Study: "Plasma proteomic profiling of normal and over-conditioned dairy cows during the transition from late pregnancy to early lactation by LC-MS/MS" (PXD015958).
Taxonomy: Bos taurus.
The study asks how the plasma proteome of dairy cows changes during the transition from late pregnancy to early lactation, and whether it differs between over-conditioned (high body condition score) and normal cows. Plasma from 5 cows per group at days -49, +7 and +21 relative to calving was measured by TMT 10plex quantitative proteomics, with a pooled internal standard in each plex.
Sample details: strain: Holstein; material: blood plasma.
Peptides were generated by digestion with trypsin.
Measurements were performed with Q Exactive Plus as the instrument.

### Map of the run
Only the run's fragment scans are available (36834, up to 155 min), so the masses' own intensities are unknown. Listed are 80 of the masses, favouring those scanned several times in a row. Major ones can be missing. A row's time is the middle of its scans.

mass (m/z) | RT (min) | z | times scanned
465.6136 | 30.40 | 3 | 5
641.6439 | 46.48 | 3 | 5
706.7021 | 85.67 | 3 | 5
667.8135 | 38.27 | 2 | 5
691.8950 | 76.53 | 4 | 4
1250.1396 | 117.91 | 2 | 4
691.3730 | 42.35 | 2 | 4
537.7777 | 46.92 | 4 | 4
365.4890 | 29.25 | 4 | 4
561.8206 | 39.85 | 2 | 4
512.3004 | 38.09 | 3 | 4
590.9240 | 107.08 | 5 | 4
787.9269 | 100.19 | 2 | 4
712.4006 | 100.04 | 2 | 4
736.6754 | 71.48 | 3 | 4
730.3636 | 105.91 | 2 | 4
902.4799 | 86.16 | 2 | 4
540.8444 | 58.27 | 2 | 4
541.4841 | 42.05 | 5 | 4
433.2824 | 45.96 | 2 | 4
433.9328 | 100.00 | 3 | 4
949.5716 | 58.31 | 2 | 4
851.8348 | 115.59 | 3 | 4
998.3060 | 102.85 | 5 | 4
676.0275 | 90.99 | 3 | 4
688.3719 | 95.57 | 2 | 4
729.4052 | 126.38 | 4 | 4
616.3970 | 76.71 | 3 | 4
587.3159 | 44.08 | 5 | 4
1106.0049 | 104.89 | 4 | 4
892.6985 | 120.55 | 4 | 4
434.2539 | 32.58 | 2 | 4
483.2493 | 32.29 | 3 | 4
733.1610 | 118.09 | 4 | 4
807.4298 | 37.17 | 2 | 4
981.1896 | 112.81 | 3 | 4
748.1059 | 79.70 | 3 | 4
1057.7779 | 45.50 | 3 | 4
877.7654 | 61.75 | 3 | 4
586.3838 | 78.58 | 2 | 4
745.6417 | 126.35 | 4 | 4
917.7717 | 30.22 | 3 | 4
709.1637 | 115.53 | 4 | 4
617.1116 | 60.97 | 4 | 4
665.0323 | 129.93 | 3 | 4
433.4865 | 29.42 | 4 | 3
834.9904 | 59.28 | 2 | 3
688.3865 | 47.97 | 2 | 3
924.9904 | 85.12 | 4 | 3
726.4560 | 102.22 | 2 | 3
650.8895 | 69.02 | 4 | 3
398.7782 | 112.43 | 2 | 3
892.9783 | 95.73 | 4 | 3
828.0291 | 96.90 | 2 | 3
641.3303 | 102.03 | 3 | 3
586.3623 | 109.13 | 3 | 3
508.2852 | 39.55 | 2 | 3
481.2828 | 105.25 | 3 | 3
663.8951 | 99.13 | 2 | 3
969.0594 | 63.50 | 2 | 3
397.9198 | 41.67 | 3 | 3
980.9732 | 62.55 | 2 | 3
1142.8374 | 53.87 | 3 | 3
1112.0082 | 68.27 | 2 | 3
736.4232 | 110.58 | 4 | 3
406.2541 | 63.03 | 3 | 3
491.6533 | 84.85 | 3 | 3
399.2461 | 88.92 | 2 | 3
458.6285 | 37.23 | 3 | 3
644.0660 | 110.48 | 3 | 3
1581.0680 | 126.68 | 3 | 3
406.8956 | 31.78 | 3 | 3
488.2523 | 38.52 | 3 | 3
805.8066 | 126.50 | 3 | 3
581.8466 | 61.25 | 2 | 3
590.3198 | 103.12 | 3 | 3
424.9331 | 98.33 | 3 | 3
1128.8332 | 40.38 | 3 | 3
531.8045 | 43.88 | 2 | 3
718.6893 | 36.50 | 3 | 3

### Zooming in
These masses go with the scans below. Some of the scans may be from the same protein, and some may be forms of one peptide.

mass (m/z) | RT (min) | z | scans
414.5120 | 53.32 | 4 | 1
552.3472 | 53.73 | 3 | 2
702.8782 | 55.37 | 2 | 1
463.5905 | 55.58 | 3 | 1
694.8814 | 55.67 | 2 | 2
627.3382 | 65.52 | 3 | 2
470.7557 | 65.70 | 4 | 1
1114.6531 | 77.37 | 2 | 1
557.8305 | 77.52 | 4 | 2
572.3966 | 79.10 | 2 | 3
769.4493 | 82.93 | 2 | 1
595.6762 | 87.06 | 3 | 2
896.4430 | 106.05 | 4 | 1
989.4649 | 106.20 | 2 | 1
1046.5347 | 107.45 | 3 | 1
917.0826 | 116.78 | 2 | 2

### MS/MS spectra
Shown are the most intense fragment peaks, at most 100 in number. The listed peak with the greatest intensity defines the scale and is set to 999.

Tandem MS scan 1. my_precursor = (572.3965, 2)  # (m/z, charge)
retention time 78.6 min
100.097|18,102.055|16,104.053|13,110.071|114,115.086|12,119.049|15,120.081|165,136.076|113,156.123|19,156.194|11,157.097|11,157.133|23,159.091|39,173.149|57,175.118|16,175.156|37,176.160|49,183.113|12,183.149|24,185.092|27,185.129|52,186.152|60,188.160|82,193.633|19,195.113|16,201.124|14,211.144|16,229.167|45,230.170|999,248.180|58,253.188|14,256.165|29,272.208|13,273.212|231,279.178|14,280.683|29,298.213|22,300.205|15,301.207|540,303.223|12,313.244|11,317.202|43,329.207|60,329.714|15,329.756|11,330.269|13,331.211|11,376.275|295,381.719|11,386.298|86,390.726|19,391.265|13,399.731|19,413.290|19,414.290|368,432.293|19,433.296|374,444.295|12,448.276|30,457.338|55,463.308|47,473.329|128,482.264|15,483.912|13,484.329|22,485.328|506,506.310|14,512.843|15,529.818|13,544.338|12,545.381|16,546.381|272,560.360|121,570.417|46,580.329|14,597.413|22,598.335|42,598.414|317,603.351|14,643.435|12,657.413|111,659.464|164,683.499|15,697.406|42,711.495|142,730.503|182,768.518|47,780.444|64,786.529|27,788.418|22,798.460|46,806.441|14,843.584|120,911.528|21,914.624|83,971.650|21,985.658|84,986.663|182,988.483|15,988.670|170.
Suggested sequence: (tmt)-ALALLGK(tmt)
P(correct): 99%
What each peak is: 230.170 is tag ion; 301.207 is b1; 485.328 is b3; 433.296 is y2; 414.290 is b2; 598.414 is b4; 376.275 is y1; 546.381 is y3; 273.212 is a1; 730.503 is y5; 659.464 is y4; 711.495 is b5; 843.584 is y6; 386.298 is a2; 457.338 is a3; 185.129 is int(LA); 768.518 is b6; 570.417 is a4; 157.133 is int(LA-28); 298.213 is int(LAL); 683.499 is a5

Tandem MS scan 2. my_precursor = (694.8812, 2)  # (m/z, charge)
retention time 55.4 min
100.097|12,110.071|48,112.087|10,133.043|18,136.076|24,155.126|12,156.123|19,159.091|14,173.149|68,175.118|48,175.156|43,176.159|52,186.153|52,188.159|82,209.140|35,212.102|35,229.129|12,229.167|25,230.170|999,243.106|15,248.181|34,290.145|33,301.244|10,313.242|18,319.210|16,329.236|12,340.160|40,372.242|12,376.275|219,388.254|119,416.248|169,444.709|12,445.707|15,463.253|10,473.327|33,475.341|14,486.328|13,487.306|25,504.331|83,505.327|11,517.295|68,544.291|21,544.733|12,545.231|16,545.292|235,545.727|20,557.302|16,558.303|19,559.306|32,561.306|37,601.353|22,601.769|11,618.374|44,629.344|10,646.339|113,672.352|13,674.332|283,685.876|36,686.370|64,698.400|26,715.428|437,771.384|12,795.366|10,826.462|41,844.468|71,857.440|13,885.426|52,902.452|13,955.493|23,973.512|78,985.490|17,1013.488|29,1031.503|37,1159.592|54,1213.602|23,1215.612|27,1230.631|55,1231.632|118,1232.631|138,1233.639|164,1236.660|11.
Suggested sequence: (tmt)-WEEPNQK(tmt)
P(correct): 99%
What each peak is: 230.170 is tag ion; 715.428 is y4; 674.332 is b3; 545.292 is b2; 376.275 is y1; 416.248 is b1; 388.254 is a1; 646.339 is a3; 504.331 is y2; 973.512 is y6; 844.468 is y5; 517.295 is a2; 686.370 is parent-17^2+; 885.426 is b5; 618.374 is y3; 826.462 is y5-18; 340.160 is int(PNQ); 685.876 is parent-18^2+; 212.102 is int(PN); 1013.488 is b6; 698.400 is y4-17; 487.306 is y2-17; 955.493 is y6-18; 601.353 is y3-17; 985.490 is a6; 243.106 is int(NQ); 159.091 is Imm-W; 771.384 is b4

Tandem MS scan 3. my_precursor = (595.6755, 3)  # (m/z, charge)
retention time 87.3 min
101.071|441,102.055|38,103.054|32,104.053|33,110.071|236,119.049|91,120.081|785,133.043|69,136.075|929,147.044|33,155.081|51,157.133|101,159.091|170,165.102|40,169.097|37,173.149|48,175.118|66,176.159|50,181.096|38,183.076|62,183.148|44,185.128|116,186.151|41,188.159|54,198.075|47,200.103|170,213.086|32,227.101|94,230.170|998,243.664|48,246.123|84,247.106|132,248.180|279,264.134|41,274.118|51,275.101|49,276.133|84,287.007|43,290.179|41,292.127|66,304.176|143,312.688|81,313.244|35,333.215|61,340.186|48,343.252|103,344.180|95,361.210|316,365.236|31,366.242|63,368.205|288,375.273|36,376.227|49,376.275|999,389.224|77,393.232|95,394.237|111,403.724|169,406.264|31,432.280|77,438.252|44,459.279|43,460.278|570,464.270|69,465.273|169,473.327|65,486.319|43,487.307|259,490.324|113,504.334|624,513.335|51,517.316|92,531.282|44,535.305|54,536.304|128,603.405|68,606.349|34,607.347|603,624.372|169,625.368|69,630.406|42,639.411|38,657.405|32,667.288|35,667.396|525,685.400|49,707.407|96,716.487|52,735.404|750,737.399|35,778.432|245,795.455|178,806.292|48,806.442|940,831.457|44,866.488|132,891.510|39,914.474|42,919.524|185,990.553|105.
Suggested sequence: (tmt)-MVFQALAQYQK(tmt)
P(correct): 99%
What each peak is: 376.275 is y1; 230.170 is tag ion; 806.442 is b5; 136.075 is Imm-Y; 120.081 is Imm-F; 735.404 is b4; 504.334 is y2; 607.347 is b3; 460.278 is b2; 667.396 is y3; 101.071 is Imm-Q; 361.210 is b1; 487.307 is y2-17; 778.432 is y4-17; 919.524 is b6; 795.455 is y4; 200.103 is int(QA); 866.488 is y5; 185.128 is int(AL); 157.133 is int(AL-28); 707.407 is a4; 276.133 is int(FQ); 432.280 is a2; 292.127 is int(QY); 333.215 is a1; 486.319 is y2-18; 264.134 is int(QY-28); 104.053 is Imm-M

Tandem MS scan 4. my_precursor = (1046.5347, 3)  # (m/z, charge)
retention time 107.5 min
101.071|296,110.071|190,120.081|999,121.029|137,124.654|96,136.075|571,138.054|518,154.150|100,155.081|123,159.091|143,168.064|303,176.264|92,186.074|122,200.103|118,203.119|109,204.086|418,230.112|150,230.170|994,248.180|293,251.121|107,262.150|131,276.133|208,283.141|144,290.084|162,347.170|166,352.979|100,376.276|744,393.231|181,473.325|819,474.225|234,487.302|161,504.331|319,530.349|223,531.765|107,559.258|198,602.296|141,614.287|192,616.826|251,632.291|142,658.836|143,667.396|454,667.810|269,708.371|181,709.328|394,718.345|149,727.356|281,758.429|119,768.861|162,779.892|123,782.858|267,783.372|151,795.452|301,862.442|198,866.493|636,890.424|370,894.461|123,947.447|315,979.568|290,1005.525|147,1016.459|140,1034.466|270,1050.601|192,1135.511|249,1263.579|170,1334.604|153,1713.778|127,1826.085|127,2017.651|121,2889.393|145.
Compared with scan 3, this peptide measures about 1352.58 Da heavier. The peaks in common include scan 3's y1, y2, y3, y4 and y5. Moved by the same mass: scan 3's b1 to 1713.778 (b14 here).
Suggested sequence: (tmt)-YYGGGYGSTQATFMVFQALAQYQK(tmt)
P(correct): 99%
What each peak is: 120.081 is Imm-F; 230.170 is tag ion; 376.276 is y1; 866.493 is y5; 136.075 is Imm-Y; 667.396 is y3; 890.424 is b6; 504.331 is y2; 947.447 is b7; 795.452 is y4; 101.071 is Imm-Q; 979.568 is y6; 727.356 is b5; 1034.466 is b8; 1135.511 is b9; 276.133 is int(FQ); 1050.601 is y7; 393.231 is b1; 1263.579 is b10; 347.170 is int(FQA); 487.302 is y2-17; 1334.604 is b11; 230.112 is int(TQ); 1016.459 is b8-18; 1713.778 is b14; 200.103 is int(QA)

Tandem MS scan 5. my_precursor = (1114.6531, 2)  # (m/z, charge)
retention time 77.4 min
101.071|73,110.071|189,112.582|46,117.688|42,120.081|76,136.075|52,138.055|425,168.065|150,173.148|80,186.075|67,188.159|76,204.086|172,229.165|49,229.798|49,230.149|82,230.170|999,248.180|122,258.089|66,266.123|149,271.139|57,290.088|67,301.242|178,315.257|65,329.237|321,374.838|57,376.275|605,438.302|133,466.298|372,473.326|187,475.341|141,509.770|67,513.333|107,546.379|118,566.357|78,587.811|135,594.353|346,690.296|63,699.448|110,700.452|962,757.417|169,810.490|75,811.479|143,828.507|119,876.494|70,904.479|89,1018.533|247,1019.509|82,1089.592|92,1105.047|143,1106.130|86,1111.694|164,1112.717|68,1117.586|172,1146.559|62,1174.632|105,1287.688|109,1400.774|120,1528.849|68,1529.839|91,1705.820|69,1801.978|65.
Suggested sequence: (tmt)-VHQYFNVGLIQPGAVK(tmt)
P(correct): 99%
What each peak is: 230.170 is tag ion; 700.452 is y5; 376.275 is y1; 466.298 is b2; 594.353 is b3; 329.237 is b1; 1018.533 is b6; 110.071 is Imm-H; 301.242 is a1; 1117.586 is b7; 757.417 is b4; 1111.694 is y9; 266.123 is int(HQ); 811.479 is y6-17; 475.341 is y2; 587.811 is b8^2+; 438.302 is a2; 1400.774 is b10; 828.507 is y6; 546.379 is y3; 1287.688 is b9; 1174.632 is b8; 1089.592 is a7; 904.479 is b5; 1106.130 is parent-17^2+; 566.357 is a3; 120.081 is Imm-F; 101.071 is Imm-Q; 876.494 is a5; 1528.849 is b11; 271.139 is int(NVG); 136.075 is Imm-Y

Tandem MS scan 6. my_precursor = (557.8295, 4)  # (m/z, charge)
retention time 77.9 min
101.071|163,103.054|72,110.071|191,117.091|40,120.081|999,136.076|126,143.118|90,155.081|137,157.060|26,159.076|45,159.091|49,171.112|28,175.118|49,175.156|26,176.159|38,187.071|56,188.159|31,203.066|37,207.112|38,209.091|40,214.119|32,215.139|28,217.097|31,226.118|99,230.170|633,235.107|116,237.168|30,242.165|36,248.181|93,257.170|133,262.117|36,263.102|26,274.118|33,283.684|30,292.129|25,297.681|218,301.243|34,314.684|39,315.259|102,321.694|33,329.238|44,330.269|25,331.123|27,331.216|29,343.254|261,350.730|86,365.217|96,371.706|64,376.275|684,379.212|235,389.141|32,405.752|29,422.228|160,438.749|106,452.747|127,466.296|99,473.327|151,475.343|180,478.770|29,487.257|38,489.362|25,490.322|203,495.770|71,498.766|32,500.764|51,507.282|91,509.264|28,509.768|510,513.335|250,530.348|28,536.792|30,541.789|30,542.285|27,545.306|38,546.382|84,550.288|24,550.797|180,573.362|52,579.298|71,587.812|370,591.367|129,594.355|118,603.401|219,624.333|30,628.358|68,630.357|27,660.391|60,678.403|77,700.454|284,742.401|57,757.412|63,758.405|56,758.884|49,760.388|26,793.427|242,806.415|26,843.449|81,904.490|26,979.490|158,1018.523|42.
Same neutral mass as scan 5, at another charge. Shared peaks include scan 5's b4, b5, b6, b8^2+, y1, y2, y3 and y5.
Suggested sequence: (tmt)-VHQYFNVGLIQPGAVK(tmt)
P(correct): 99%
What each peak is: 120.081 is Imm-F; 376.275 is y1; 230.170 is tag ion; 509.768 is b6^2+; 587.812 is b8^2+; 700.454 is y5; 379.212 is b4^2+; 603.401 is y4; 297.681 is b3^2+; 110.071 is Imm-H; 475.343 is y2; 101.071 is Imm-Q; 155.081 is int(PG); 452.747 is b5^2+; 136.076 is Imm-Y; 594.355 is b3; 466.296 is b2; 226.118 is int(QP); 143.118 is int(GL-28); 350.730 is y5^2+; 546.382 is y3; 579.298 is b8-17^2+; 757.412 is b4; 500.764 is b6-18^2+; 329.238 is b1; 1018.523 is b6; 262.117 is int(FN); 301.243 is a1; 214.119 is int(NV); 171.112 is int(GL); 904.490 is b5; 292.129 is int(QY)
Likely also present: (tmt)-IFTSDADFSGITNDHK(tmt) (4+), giving 490.322 is b2; 513.335 is y2; 591.367 is b3; 628.358 is y3; 678.403 is b4; 742.401 is y4; 793.427 is b5; 843.449 is y5; 979.490 is b7

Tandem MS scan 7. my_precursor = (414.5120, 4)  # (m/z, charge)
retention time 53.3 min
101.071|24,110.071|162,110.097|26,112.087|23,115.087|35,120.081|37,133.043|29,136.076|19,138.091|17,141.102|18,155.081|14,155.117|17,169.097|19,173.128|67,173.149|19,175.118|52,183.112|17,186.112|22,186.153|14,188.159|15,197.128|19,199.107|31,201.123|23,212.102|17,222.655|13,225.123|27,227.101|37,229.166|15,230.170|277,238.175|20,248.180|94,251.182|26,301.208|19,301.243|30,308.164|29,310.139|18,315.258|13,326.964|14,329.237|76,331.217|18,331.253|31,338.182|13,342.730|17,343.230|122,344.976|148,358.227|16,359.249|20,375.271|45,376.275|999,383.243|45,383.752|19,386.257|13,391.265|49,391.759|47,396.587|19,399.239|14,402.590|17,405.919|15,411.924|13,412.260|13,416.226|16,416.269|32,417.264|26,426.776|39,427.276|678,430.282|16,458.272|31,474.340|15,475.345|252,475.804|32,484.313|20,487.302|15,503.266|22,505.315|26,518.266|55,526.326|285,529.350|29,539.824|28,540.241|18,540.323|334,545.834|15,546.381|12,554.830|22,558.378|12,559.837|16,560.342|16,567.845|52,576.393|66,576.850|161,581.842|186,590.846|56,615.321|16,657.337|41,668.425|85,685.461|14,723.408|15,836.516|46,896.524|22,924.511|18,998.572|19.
Suggested sequence: (tmt)-VSIRPAPETVK(tmt)
P(correct): 99%
What each peak is: 376.275 is y1; 427.276 is b6^2+; 540.323 is b8^2+; 230.170 is tag ion; 475.345 is y2; 581.842 is b9-18^2+; 343.230 is b4^2+; 668.425 is b4-17; 329.237 is b1; 173.128 is int(SI-28); 576.393 is y3; 590.846 is b9^2+; 391.759 is b5^2+; 836.516 is b6-17; 383.243 is b5-17^2+; 227.101 is int(PE); 475.804 is b7^2+; 416.269 is b2; 199.107 is int(PE-28); 301.243 is a1; 529.350 is b3; 201.123 is int(SI); 112.087 is Imm-R-17; 554.830 is y8-18^2+; 359.249 is y1-17; 238.175 is y2^2+; 169.097 is int(PA); 141.102 is int(PA-28); 183.112 is int(SI-18); 685.461 is b4; 558.378 is y3-18

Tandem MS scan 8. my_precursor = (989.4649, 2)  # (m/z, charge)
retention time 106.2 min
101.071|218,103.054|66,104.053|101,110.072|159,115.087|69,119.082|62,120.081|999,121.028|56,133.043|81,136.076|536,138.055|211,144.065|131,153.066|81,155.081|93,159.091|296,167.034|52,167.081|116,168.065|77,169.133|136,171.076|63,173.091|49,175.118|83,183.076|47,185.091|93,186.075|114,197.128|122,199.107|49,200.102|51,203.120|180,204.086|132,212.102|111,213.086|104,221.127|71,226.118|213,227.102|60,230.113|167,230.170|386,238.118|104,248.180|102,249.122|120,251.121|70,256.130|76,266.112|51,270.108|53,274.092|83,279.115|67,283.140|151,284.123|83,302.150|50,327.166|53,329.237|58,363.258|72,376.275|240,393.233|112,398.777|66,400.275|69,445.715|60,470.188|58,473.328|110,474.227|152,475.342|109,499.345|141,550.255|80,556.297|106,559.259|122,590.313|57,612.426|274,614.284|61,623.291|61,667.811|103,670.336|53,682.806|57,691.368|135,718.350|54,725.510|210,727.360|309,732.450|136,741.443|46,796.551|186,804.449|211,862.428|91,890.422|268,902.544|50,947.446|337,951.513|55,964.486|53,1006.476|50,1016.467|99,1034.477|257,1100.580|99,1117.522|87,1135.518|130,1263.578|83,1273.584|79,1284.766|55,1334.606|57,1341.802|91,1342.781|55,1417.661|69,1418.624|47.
Relative to scan 4, this peptide measures about 1159.67 Da lighter. Recurring here: scan 4's b1, b5, b6, b7, b8, b9, b10 and b11.
Suggested sequence: (tmt)-YYGGGYGSTQATFMVF
P(correct): 99%
What each peak is: 120.081 is Imm-F; 136.076 is Imm-Y; 230.170 is tag ion; 947.446 is b7; 727.360 is b5; 890.422 is b6; 1034.477 is b8; 101.071 is Imm-Q; 1135.518 is b9; 393.233 is b1; 556.297 is b2; 104.053 is Imm-M; 1016.467 is b8-18; 862.428 is a6; 1117.522 is b9-18; 1263.578 is b10; 1417.661 is b12-18; 1334.606 is b11; 670.336 is b4; 1006.476 is a8; 1418.624 is b12-17

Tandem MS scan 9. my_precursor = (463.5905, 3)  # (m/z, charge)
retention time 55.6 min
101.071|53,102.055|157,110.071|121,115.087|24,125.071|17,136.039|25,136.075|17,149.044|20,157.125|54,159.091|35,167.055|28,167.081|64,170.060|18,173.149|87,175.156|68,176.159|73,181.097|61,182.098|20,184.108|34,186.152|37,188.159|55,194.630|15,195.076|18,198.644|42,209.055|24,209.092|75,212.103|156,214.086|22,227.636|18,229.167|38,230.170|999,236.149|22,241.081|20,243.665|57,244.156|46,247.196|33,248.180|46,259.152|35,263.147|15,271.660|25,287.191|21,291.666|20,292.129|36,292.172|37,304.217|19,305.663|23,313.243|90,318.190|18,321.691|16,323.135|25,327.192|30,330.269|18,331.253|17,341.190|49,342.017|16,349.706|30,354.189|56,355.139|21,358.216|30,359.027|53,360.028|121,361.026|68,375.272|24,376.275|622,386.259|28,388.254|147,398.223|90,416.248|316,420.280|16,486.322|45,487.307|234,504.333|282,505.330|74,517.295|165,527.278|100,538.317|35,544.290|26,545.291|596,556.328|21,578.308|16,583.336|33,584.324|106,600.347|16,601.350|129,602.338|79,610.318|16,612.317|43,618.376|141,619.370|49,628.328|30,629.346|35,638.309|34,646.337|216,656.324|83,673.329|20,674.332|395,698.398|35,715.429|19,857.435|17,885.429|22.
The same neutral mass as scan 2, at another charge and at about the same time. Recurring here: scan 2's b1, b2, b3, b5, y1, y2, y3 and y4.
Suggested sequence: (tmt)-WEEPNQK(tmt)
P(correct): 99%
What each peak is: 230.170 is tag ion; 376.275 is y1; 545.291 is b2; 674.332 is b3; 416.248 is b1; 504.333 is y2; 487.307 is y2-17; 646.337 is a3; 517.295 is a2; 102.055 is Imm-E; 212.103 is int(PN); 388.254 is a1; 618.376 is y3; 601.350 is y3-17; 527.278 is b2-18; 656.324 is b3-18; 101.071 is Imm-Q; 244.156 is y2-17^2+; 486.322 is y2-18; 698.398 is y4-17; 159.091 is Imm-W; 184.108 is int(PN-28); 349.706 is y4-17^2+; 358.216 is y4^2+; 885.429 is b5; 715.429 is y4; 857.435 is a5

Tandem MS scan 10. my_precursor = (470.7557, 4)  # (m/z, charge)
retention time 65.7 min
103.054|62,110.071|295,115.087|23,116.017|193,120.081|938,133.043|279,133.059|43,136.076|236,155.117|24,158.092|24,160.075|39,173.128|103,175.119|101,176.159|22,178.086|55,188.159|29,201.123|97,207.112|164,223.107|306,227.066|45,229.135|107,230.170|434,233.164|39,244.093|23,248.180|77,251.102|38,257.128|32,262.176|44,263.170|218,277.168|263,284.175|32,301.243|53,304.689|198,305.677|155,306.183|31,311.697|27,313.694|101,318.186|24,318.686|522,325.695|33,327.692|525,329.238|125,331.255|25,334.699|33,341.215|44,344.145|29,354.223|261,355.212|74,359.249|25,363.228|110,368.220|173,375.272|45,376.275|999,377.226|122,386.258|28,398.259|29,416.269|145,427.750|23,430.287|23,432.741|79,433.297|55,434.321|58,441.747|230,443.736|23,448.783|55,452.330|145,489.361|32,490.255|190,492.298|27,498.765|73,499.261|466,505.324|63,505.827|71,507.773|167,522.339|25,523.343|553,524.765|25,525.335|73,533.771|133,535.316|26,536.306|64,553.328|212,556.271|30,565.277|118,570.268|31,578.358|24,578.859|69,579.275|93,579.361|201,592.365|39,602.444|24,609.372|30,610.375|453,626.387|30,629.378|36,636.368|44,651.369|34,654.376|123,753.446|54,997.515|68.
Suggested sequence: (tmt)-VSHTVEDC(cam)LSFK(tmt)
P(correct): 99%
What each peak is: 376.275 is y1; 120.081 is Imm-F; 523.343 is y2; 327.692 is b4^2+; 318.686 is b4-18^2+; 499.261 is b7^2+; 610.375 is y3; 230.170 is tag ion; 110.071 is Imm-H; 133.043 is Imm-C(cam); 277.168 is b3^2+; 441.747 is b6^2+; 553.328 is b3; 490.255 is b7-18^2+; 368.220 is b5-18^2+; 416.269 is b2; 329.238 is b1; 654.376 is b4; 377.226 is b5^2+; 173.128 is int(TV-28); 201.123 is int(TV); 579.275 is b8^2+; 432.741 is b6-18^2+; 525.335 is a3; 997.515 is b7; 753.446 is b5; 301.243 is a1; 636.368 is b4-18; 262.176 is y2^2+; 592.365 is y3-18; 570.268 is b8-18^2+; 398.259 is b2-18; 344.145 is int(VED); 535.316 is b3-18; 359.249 is y1-17

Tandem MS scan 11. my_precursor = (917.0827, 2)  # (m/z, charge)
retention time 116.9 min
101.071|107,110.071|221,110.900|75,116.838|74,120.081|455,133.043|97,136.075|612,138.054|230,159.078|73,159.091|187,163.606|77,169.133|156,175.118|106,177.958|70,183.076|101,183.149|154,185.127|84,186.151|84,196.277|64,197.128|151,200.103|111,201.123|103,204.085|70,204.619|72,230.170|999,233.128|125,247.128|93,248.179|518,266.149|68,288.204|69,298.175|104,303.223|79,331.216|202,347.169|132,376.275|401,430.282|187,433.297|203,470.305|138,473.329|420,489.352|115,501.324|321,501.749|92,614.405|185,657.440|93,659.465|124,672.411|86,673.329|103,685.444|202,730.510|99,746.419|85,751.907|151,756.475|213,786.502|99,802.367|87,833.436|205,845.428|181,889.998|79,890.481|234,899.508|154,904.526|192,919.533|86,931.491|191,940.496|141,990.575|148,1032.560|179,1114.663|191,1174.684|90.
Against scan 1, this peptide measures about 689.37 Da heavier. The peaks in common include that scan's y1, y2, y4 and y5. Shifted by that mass: that scan's b1 to 990.575 (b8 here), b3 to 1174.684 (b10 here).
Suggested sequence: (tmt)-TVAIAAYALALLGK(tmt)
P(correct): 99%
What each peak is: 230.170 is tag ion; 136.075 is Imm-Y; 473.329 is a3; 376.275 is y1; 501.324 is b3; 756.475 is b6; 433.297 is y2; 685.444 is b5; 331.216 is b1; 430.282 is b2; 614.405 is b4; 990.575 is b8; 659.465 is y4; 730.510 is y5; 1174.684 is b10; 919.533 is b7; 303.223 is a1

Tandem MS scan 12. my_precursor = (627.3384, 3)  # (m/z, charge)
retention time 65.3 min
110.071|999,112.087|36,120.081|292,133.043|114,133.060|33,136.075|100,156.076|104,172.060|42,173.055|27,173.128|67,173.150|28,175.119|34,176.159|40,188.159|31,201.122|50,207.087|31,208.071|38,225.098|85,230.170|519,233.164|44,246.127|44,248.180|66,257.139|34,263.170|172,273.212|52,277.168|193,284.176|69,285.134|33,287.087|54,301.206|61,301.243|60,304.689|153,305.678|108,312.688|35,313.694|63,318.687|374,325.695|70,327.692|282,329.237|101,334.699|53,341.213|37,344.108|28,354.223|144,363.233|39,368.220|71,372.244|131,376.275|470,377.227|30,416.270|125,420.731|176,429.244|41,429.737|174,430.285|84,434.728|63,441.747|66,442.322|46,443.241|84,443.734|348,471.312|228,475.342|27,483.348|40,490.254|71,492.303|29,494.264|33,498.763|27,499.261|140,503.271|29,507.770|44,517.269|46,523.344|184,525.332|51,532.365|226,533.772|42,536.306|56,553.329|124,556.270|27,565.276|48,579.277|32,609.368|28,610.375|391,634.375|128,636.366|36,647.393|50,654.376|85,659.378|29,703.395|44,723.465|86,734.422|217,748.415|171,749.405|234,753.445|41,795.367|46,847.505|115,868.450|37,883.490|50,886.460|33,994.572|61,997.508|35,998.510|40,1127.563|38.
The same neutral mass as scan 10, at another charge and at about the same time. Shared peaks include that scan's b5^2+, b6^2+, b7, b7^2+, b8^2+, y1, y2 and y3.
Suggested sequence: (tmt)-VSHTVEDC(cam)LSFK(tmt)
P(correct): 99%
What each peak is: 110.071 is Imm-H; 230.170 is tag ion; 376.275 is y1; 610.375 is y3; 318.687 is b4-18^2+; 120.081 is Imm-F; 327.692 is b4^2+; 277.168 is b3^2+; 523.344 is y2; 499.261 is b7^2+; 416.270 is b2; 553.329 is b3; 133.043 is Imm-C(cam); 329.237 is b1; 723.465 is y4; 654.376 is b4; 225.098 is int(SH); 490.254 is b7-18^2+; 368.220 is b5-18^2+; 173.128 is int(TV-28); 441.747 is b6^2+; 301.243 is a1; 525.332 is a3; 883.490 is y5; 201.122 is int(TV); 753.445 is b5; 998.510 is y6; 1127.563 is y7; 636.366 is b4-18; 997.508 is b7; 579.277 is b8^2+; 207.087 is int(SH-18); 377.227 is b5^2+
Likely also present: (tmt)-AAVYNHFISDGVK(tmt) (3+), giving 372.244 is b2; 471.312 is b3; 475.342 is y2; 532.365 is y3; 634.375 is b4; 647.393 is y4; 734.422 is y5; 748.415 is b5; 847.505 is y6; 994.572 is y7

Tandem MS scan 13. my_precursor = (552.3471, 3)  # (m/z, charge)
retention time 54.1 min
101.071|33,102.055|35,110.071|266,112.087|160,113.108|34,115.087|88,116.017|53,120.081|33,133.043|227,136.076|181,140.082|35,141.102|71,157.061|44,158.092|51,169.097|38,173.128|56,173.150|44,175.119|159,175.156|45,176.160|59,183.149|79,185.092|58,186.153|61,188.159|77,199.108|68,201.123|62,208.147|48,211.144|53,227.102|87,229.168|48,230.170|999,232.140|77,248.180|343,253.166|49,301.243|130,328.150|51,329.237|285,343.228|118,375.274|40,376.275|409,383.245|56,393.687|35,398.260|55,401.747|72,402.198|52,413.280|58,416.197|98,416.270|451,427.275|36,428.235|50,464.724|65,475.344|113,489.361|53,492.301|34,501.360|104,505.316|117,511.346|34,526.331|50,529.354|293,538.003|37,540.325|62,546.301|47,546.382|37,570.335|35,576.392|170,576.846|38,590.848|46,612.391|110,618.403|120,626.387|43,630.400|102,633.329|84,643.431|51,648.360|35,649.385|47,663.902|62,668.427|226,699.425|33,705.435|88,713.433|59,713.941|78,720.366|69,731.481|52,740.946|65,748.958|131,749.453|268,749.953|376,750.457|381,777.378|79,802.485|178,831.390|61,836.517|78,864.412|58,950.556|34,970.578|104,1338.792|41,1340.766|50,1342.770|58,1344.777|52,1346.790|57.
Same neutral mass as scan 7, in a different charge state. Recurring here: scan 7's b3, b4^2+, b6^2+, b8^2+, b9^2+, y1, y2 and y3.
Suggested sequence: (tmt)-VSIRPAPETVK(tmt)
P(correct): 99%
What each peak is: 230.170 is tag ion; 416.270 is b2; 376.275 is y1; 529.354 is b3; 329.237 is b1; 668.427 is b4-17; 802.485 is y5; 576.392 is y3; 112.087 is Imm-R-17; 301.243 is a1; 343.228 is b4^2+; 475.344 is y2; 501.360 is a3; 970.578 is y7; 705.435 is y4; 836.517 is b6-17; 401.747 is y5^2+; 540.325 is b8^2+; 663.902 is y10^2+; 383.245 is b5-17^2+; 398.260 is b2-18; 328.150 is int(PET); 590.848 is b9^2+; 427.275 is b6^2+; 102.055 is Imm-E; 511.346 is b3-18

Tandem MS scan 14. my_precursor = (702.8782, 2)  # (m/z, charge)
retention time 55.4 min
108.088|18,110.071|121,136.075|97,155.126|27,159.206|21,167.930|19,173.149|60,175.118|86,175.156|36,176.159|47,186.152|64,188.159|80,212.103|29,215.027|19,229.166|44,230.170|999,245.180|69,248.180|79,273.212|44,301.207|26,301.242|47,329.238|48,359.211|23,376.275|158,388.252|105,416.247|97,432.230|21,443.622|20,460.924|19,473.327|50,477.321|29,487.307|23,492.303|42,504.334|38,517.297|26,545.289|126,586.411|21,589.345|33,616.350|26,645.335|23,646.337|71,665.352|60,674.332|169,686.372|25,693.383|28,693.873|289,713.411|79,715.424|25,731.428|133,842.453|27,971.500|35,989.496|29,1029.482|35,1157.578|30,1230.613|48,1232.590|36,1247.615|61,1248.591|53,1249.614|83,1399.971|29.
Against scan 9, this peptide measures about 15.99 Da heavier. Shared peaks include scan 9's b1, b2, b3, y1 and y2. Shifted by that mass: scan 9's y4 to 731.428.
Suggested sequence: (tmt)-WEEP(ox)NQK(tmt)
P(correct): 70%
What each peak is: 230.170 is tag ion; 693.873 is parent-18^2+; 674.332 is b3; 376.275 is y1; 731.428 is y4; 545.289 is b2; 388.252 is a1; 416.247 is b1; 713.411 is y4-18; 646.337 is a3; 504.334 is y2; 971.500 is y6-18; 1029.482 is b6; 989.496 is y6; 842.453 is y5-18; 517.297 is a2; 487.307 is y2-17

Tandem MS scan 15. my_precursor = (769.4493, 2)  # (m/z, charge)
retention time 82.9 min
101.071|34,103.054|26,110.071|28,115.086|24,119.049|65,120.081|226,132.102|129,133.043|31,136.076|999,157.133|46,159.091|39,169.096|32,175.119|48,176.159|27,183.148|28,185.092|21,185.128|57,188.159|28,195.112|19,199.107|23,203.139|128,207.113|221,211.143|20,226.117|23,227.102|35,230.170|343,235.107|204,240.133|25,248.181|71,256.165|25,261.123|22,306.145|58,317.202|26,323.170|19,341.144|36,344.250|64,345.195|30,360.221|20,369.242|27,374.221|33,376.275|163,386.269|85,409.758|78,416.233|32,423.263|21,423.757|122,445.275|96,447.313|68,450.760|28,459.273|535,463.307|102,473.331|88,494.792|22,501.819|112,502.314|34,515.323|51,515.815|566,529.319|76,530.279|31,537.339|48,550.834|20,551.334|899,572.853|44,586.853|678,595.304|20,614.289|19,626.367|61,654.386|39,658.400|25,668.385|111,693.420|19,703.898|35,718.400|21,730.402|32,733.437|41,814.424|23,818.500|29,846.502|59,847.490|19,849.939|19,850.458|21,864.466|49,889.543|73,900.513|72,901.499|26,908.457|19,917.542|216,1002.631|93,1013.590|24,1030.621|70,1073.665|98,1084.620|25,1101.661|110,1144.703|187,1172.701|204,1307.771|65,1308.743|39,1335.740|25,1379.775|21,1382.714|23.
Suggested sequence: (tmt)-RPYTVAIAAYAL
P(correct): 99%
What each peak is: 136.076 is Imm-Y; 551.334 is b8^2+; 586.853 is b9^2+; 515.815 is b7^2+; 459.273 is b6^2+; 230.170 is tag ion; 207.113 is int(AY-28); 917.542 is b6; 1172.701 is b9; 235.107 is int(AY); 1144.703 is a9; 132.102 is y1; 203.139 is y2; 668.385 is b10^2+; 1101.661 is b8; 1073.665 is a8; 1002.631 is a7; 386.269 is b1; 889.543 is a6; 900.513 is b6-17; 1030.621 is b7; 846.502 is b5; 306.145 is int(AAY); 185.128 is y2-18; 703.898 is b11^2+; 730.402 is b4-17; 450.760 is b6-17^2+; 256.165 is int(AIA); 1013.590 is b7-17; 261.123 is int(PY)

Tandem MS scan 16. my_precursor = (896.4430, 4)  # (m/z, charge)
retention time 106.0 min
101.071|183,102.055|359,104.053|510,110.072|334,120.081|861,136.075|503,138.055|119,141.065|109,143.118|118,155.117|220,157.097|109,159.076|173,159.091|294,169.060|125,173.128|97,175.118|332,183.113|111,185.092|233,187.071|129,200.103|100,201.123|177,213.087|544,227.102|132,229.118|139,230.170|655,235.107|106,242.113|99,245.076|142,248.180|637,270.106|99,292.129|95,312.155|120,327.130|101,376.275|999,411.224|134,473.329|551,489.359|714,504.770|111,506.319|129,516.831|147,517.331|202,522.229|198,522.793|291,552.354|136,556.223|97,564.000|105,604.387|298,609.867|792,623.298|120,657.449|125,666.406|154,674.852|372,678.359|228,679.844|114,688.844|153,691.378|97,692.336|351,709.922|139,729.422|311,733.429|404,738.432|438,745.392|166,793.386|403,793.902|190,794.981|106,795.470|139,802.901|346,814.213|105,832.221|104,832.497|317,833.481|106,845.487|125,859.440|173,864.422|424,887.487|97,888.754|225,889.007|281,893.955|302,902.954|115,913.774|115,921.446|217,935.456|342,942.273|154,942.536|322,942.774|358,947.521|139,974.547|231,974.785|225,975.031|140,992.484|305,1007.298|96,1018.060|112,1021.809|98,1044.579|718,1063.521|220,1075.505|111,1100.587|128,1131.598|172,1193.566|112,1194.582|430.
Suggested sequence: (tmt)-YLGDQDATM(ox)SILDISMM(ox)TGFSPDVEDLK(tmt)
P(correct): 35%
Also possible: (tmt)-YLGDQDATM(ox)SILDISM(ox)MTGFSPDVEDLK(tmt) 30%; (tmt)-YLGDQDATMSILDISM(ox)M(ox)TGFSPDVEDLK(tmt) 20%
The doubt is over which residue is modified.
What each peak is, assuming the first: 376.275 is y1; 120.081 is Imm-F; 1044.579 is y7; 489.359 is y2; 230.170 is tag ion; 104.053 is Imm-M; 136.075 is Imm-Y; 733.429 is y4; 102.055 is Imm-E; 832.497 is y5; 992.484 is b7; 604.387 is y3; 522.793 is y7^2+; 678.359 is b4; 1063.521 is y17-17^2+; 921.446 is b6; 101.071 is Imm-Q; 1131.598 is y8; 947.521 is y6; 506.319 is b2; 312.155 is int(PDV); 556.223 is int(PDVED); 292.129 is int(GFS)

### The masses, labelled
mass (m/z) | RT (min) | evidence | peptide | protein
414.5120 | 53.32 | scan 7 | (tmt)-VSIRPAPETVK(tmt) | C3
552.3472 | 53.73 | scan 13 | (tmt)-VSIRPAPETVK(tmt) | C3
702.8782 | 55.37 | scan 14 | (tmt)-WEEP(ox)NQK(tmt) (uncertain) | C3, if the peptide is right
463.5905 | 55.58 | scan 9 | (tmt)-WEEPNQK(tmt) | C3
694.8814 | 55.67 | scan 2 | (tmt)-WEEPNQK(tmt) | C3
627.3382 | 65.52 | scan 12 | (tmt)-VSHTVEDC(cam)LSFK(tmt) | C3
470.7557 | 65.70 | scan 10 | (tmt)-VSHTVEDC(cam)LSFK(tmt) | C3
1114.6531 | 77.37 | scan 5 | (tmt)-VHQYFNVGLIQPGAVK(tmt) | C3
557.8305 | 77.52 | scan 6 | (tmt)-VHQYFNVGLIQPGAVK(tmt) | C3
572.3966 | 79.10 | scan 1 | (tmt)-ALALLGK(tmt) | C3
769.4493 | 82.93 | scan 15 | (tmt)-RPYTVAIAAYAL | C3
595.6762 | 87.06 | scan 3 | (tmt)-MVFQALAQYQK(tmt) | C3
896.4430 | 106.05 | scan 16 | (tmt)-YLGDQDATM(ox)SILDISMM(ox)TGFSPDVEDLK(tmt) (site uncertain) | C3
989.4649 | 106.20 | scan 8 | (tmt)-YYGGGYGSTQATFMVF | C3
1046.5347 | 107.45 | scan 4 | (tmt)-YYGGGYGSTQATFMVFQALAQYQK(tmt) | C3
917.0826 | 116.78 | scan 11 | (tmt)-TVAIAAYALALLGK(tmt) | C3

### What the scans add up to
- Scans 1, 2, 3, 4, 5, 6, 7, 8, 9, 10, 11, 12, 13, 15 and 16: 11 peptides of Complement C3 (C3, Q2UVX4). These scans cover residues 1184-1200, 1219-1225, 1260-1283, 1364-1374, 1391-1418 and 1449-1476 of its 1661 residues. Scan 14 may belong here too.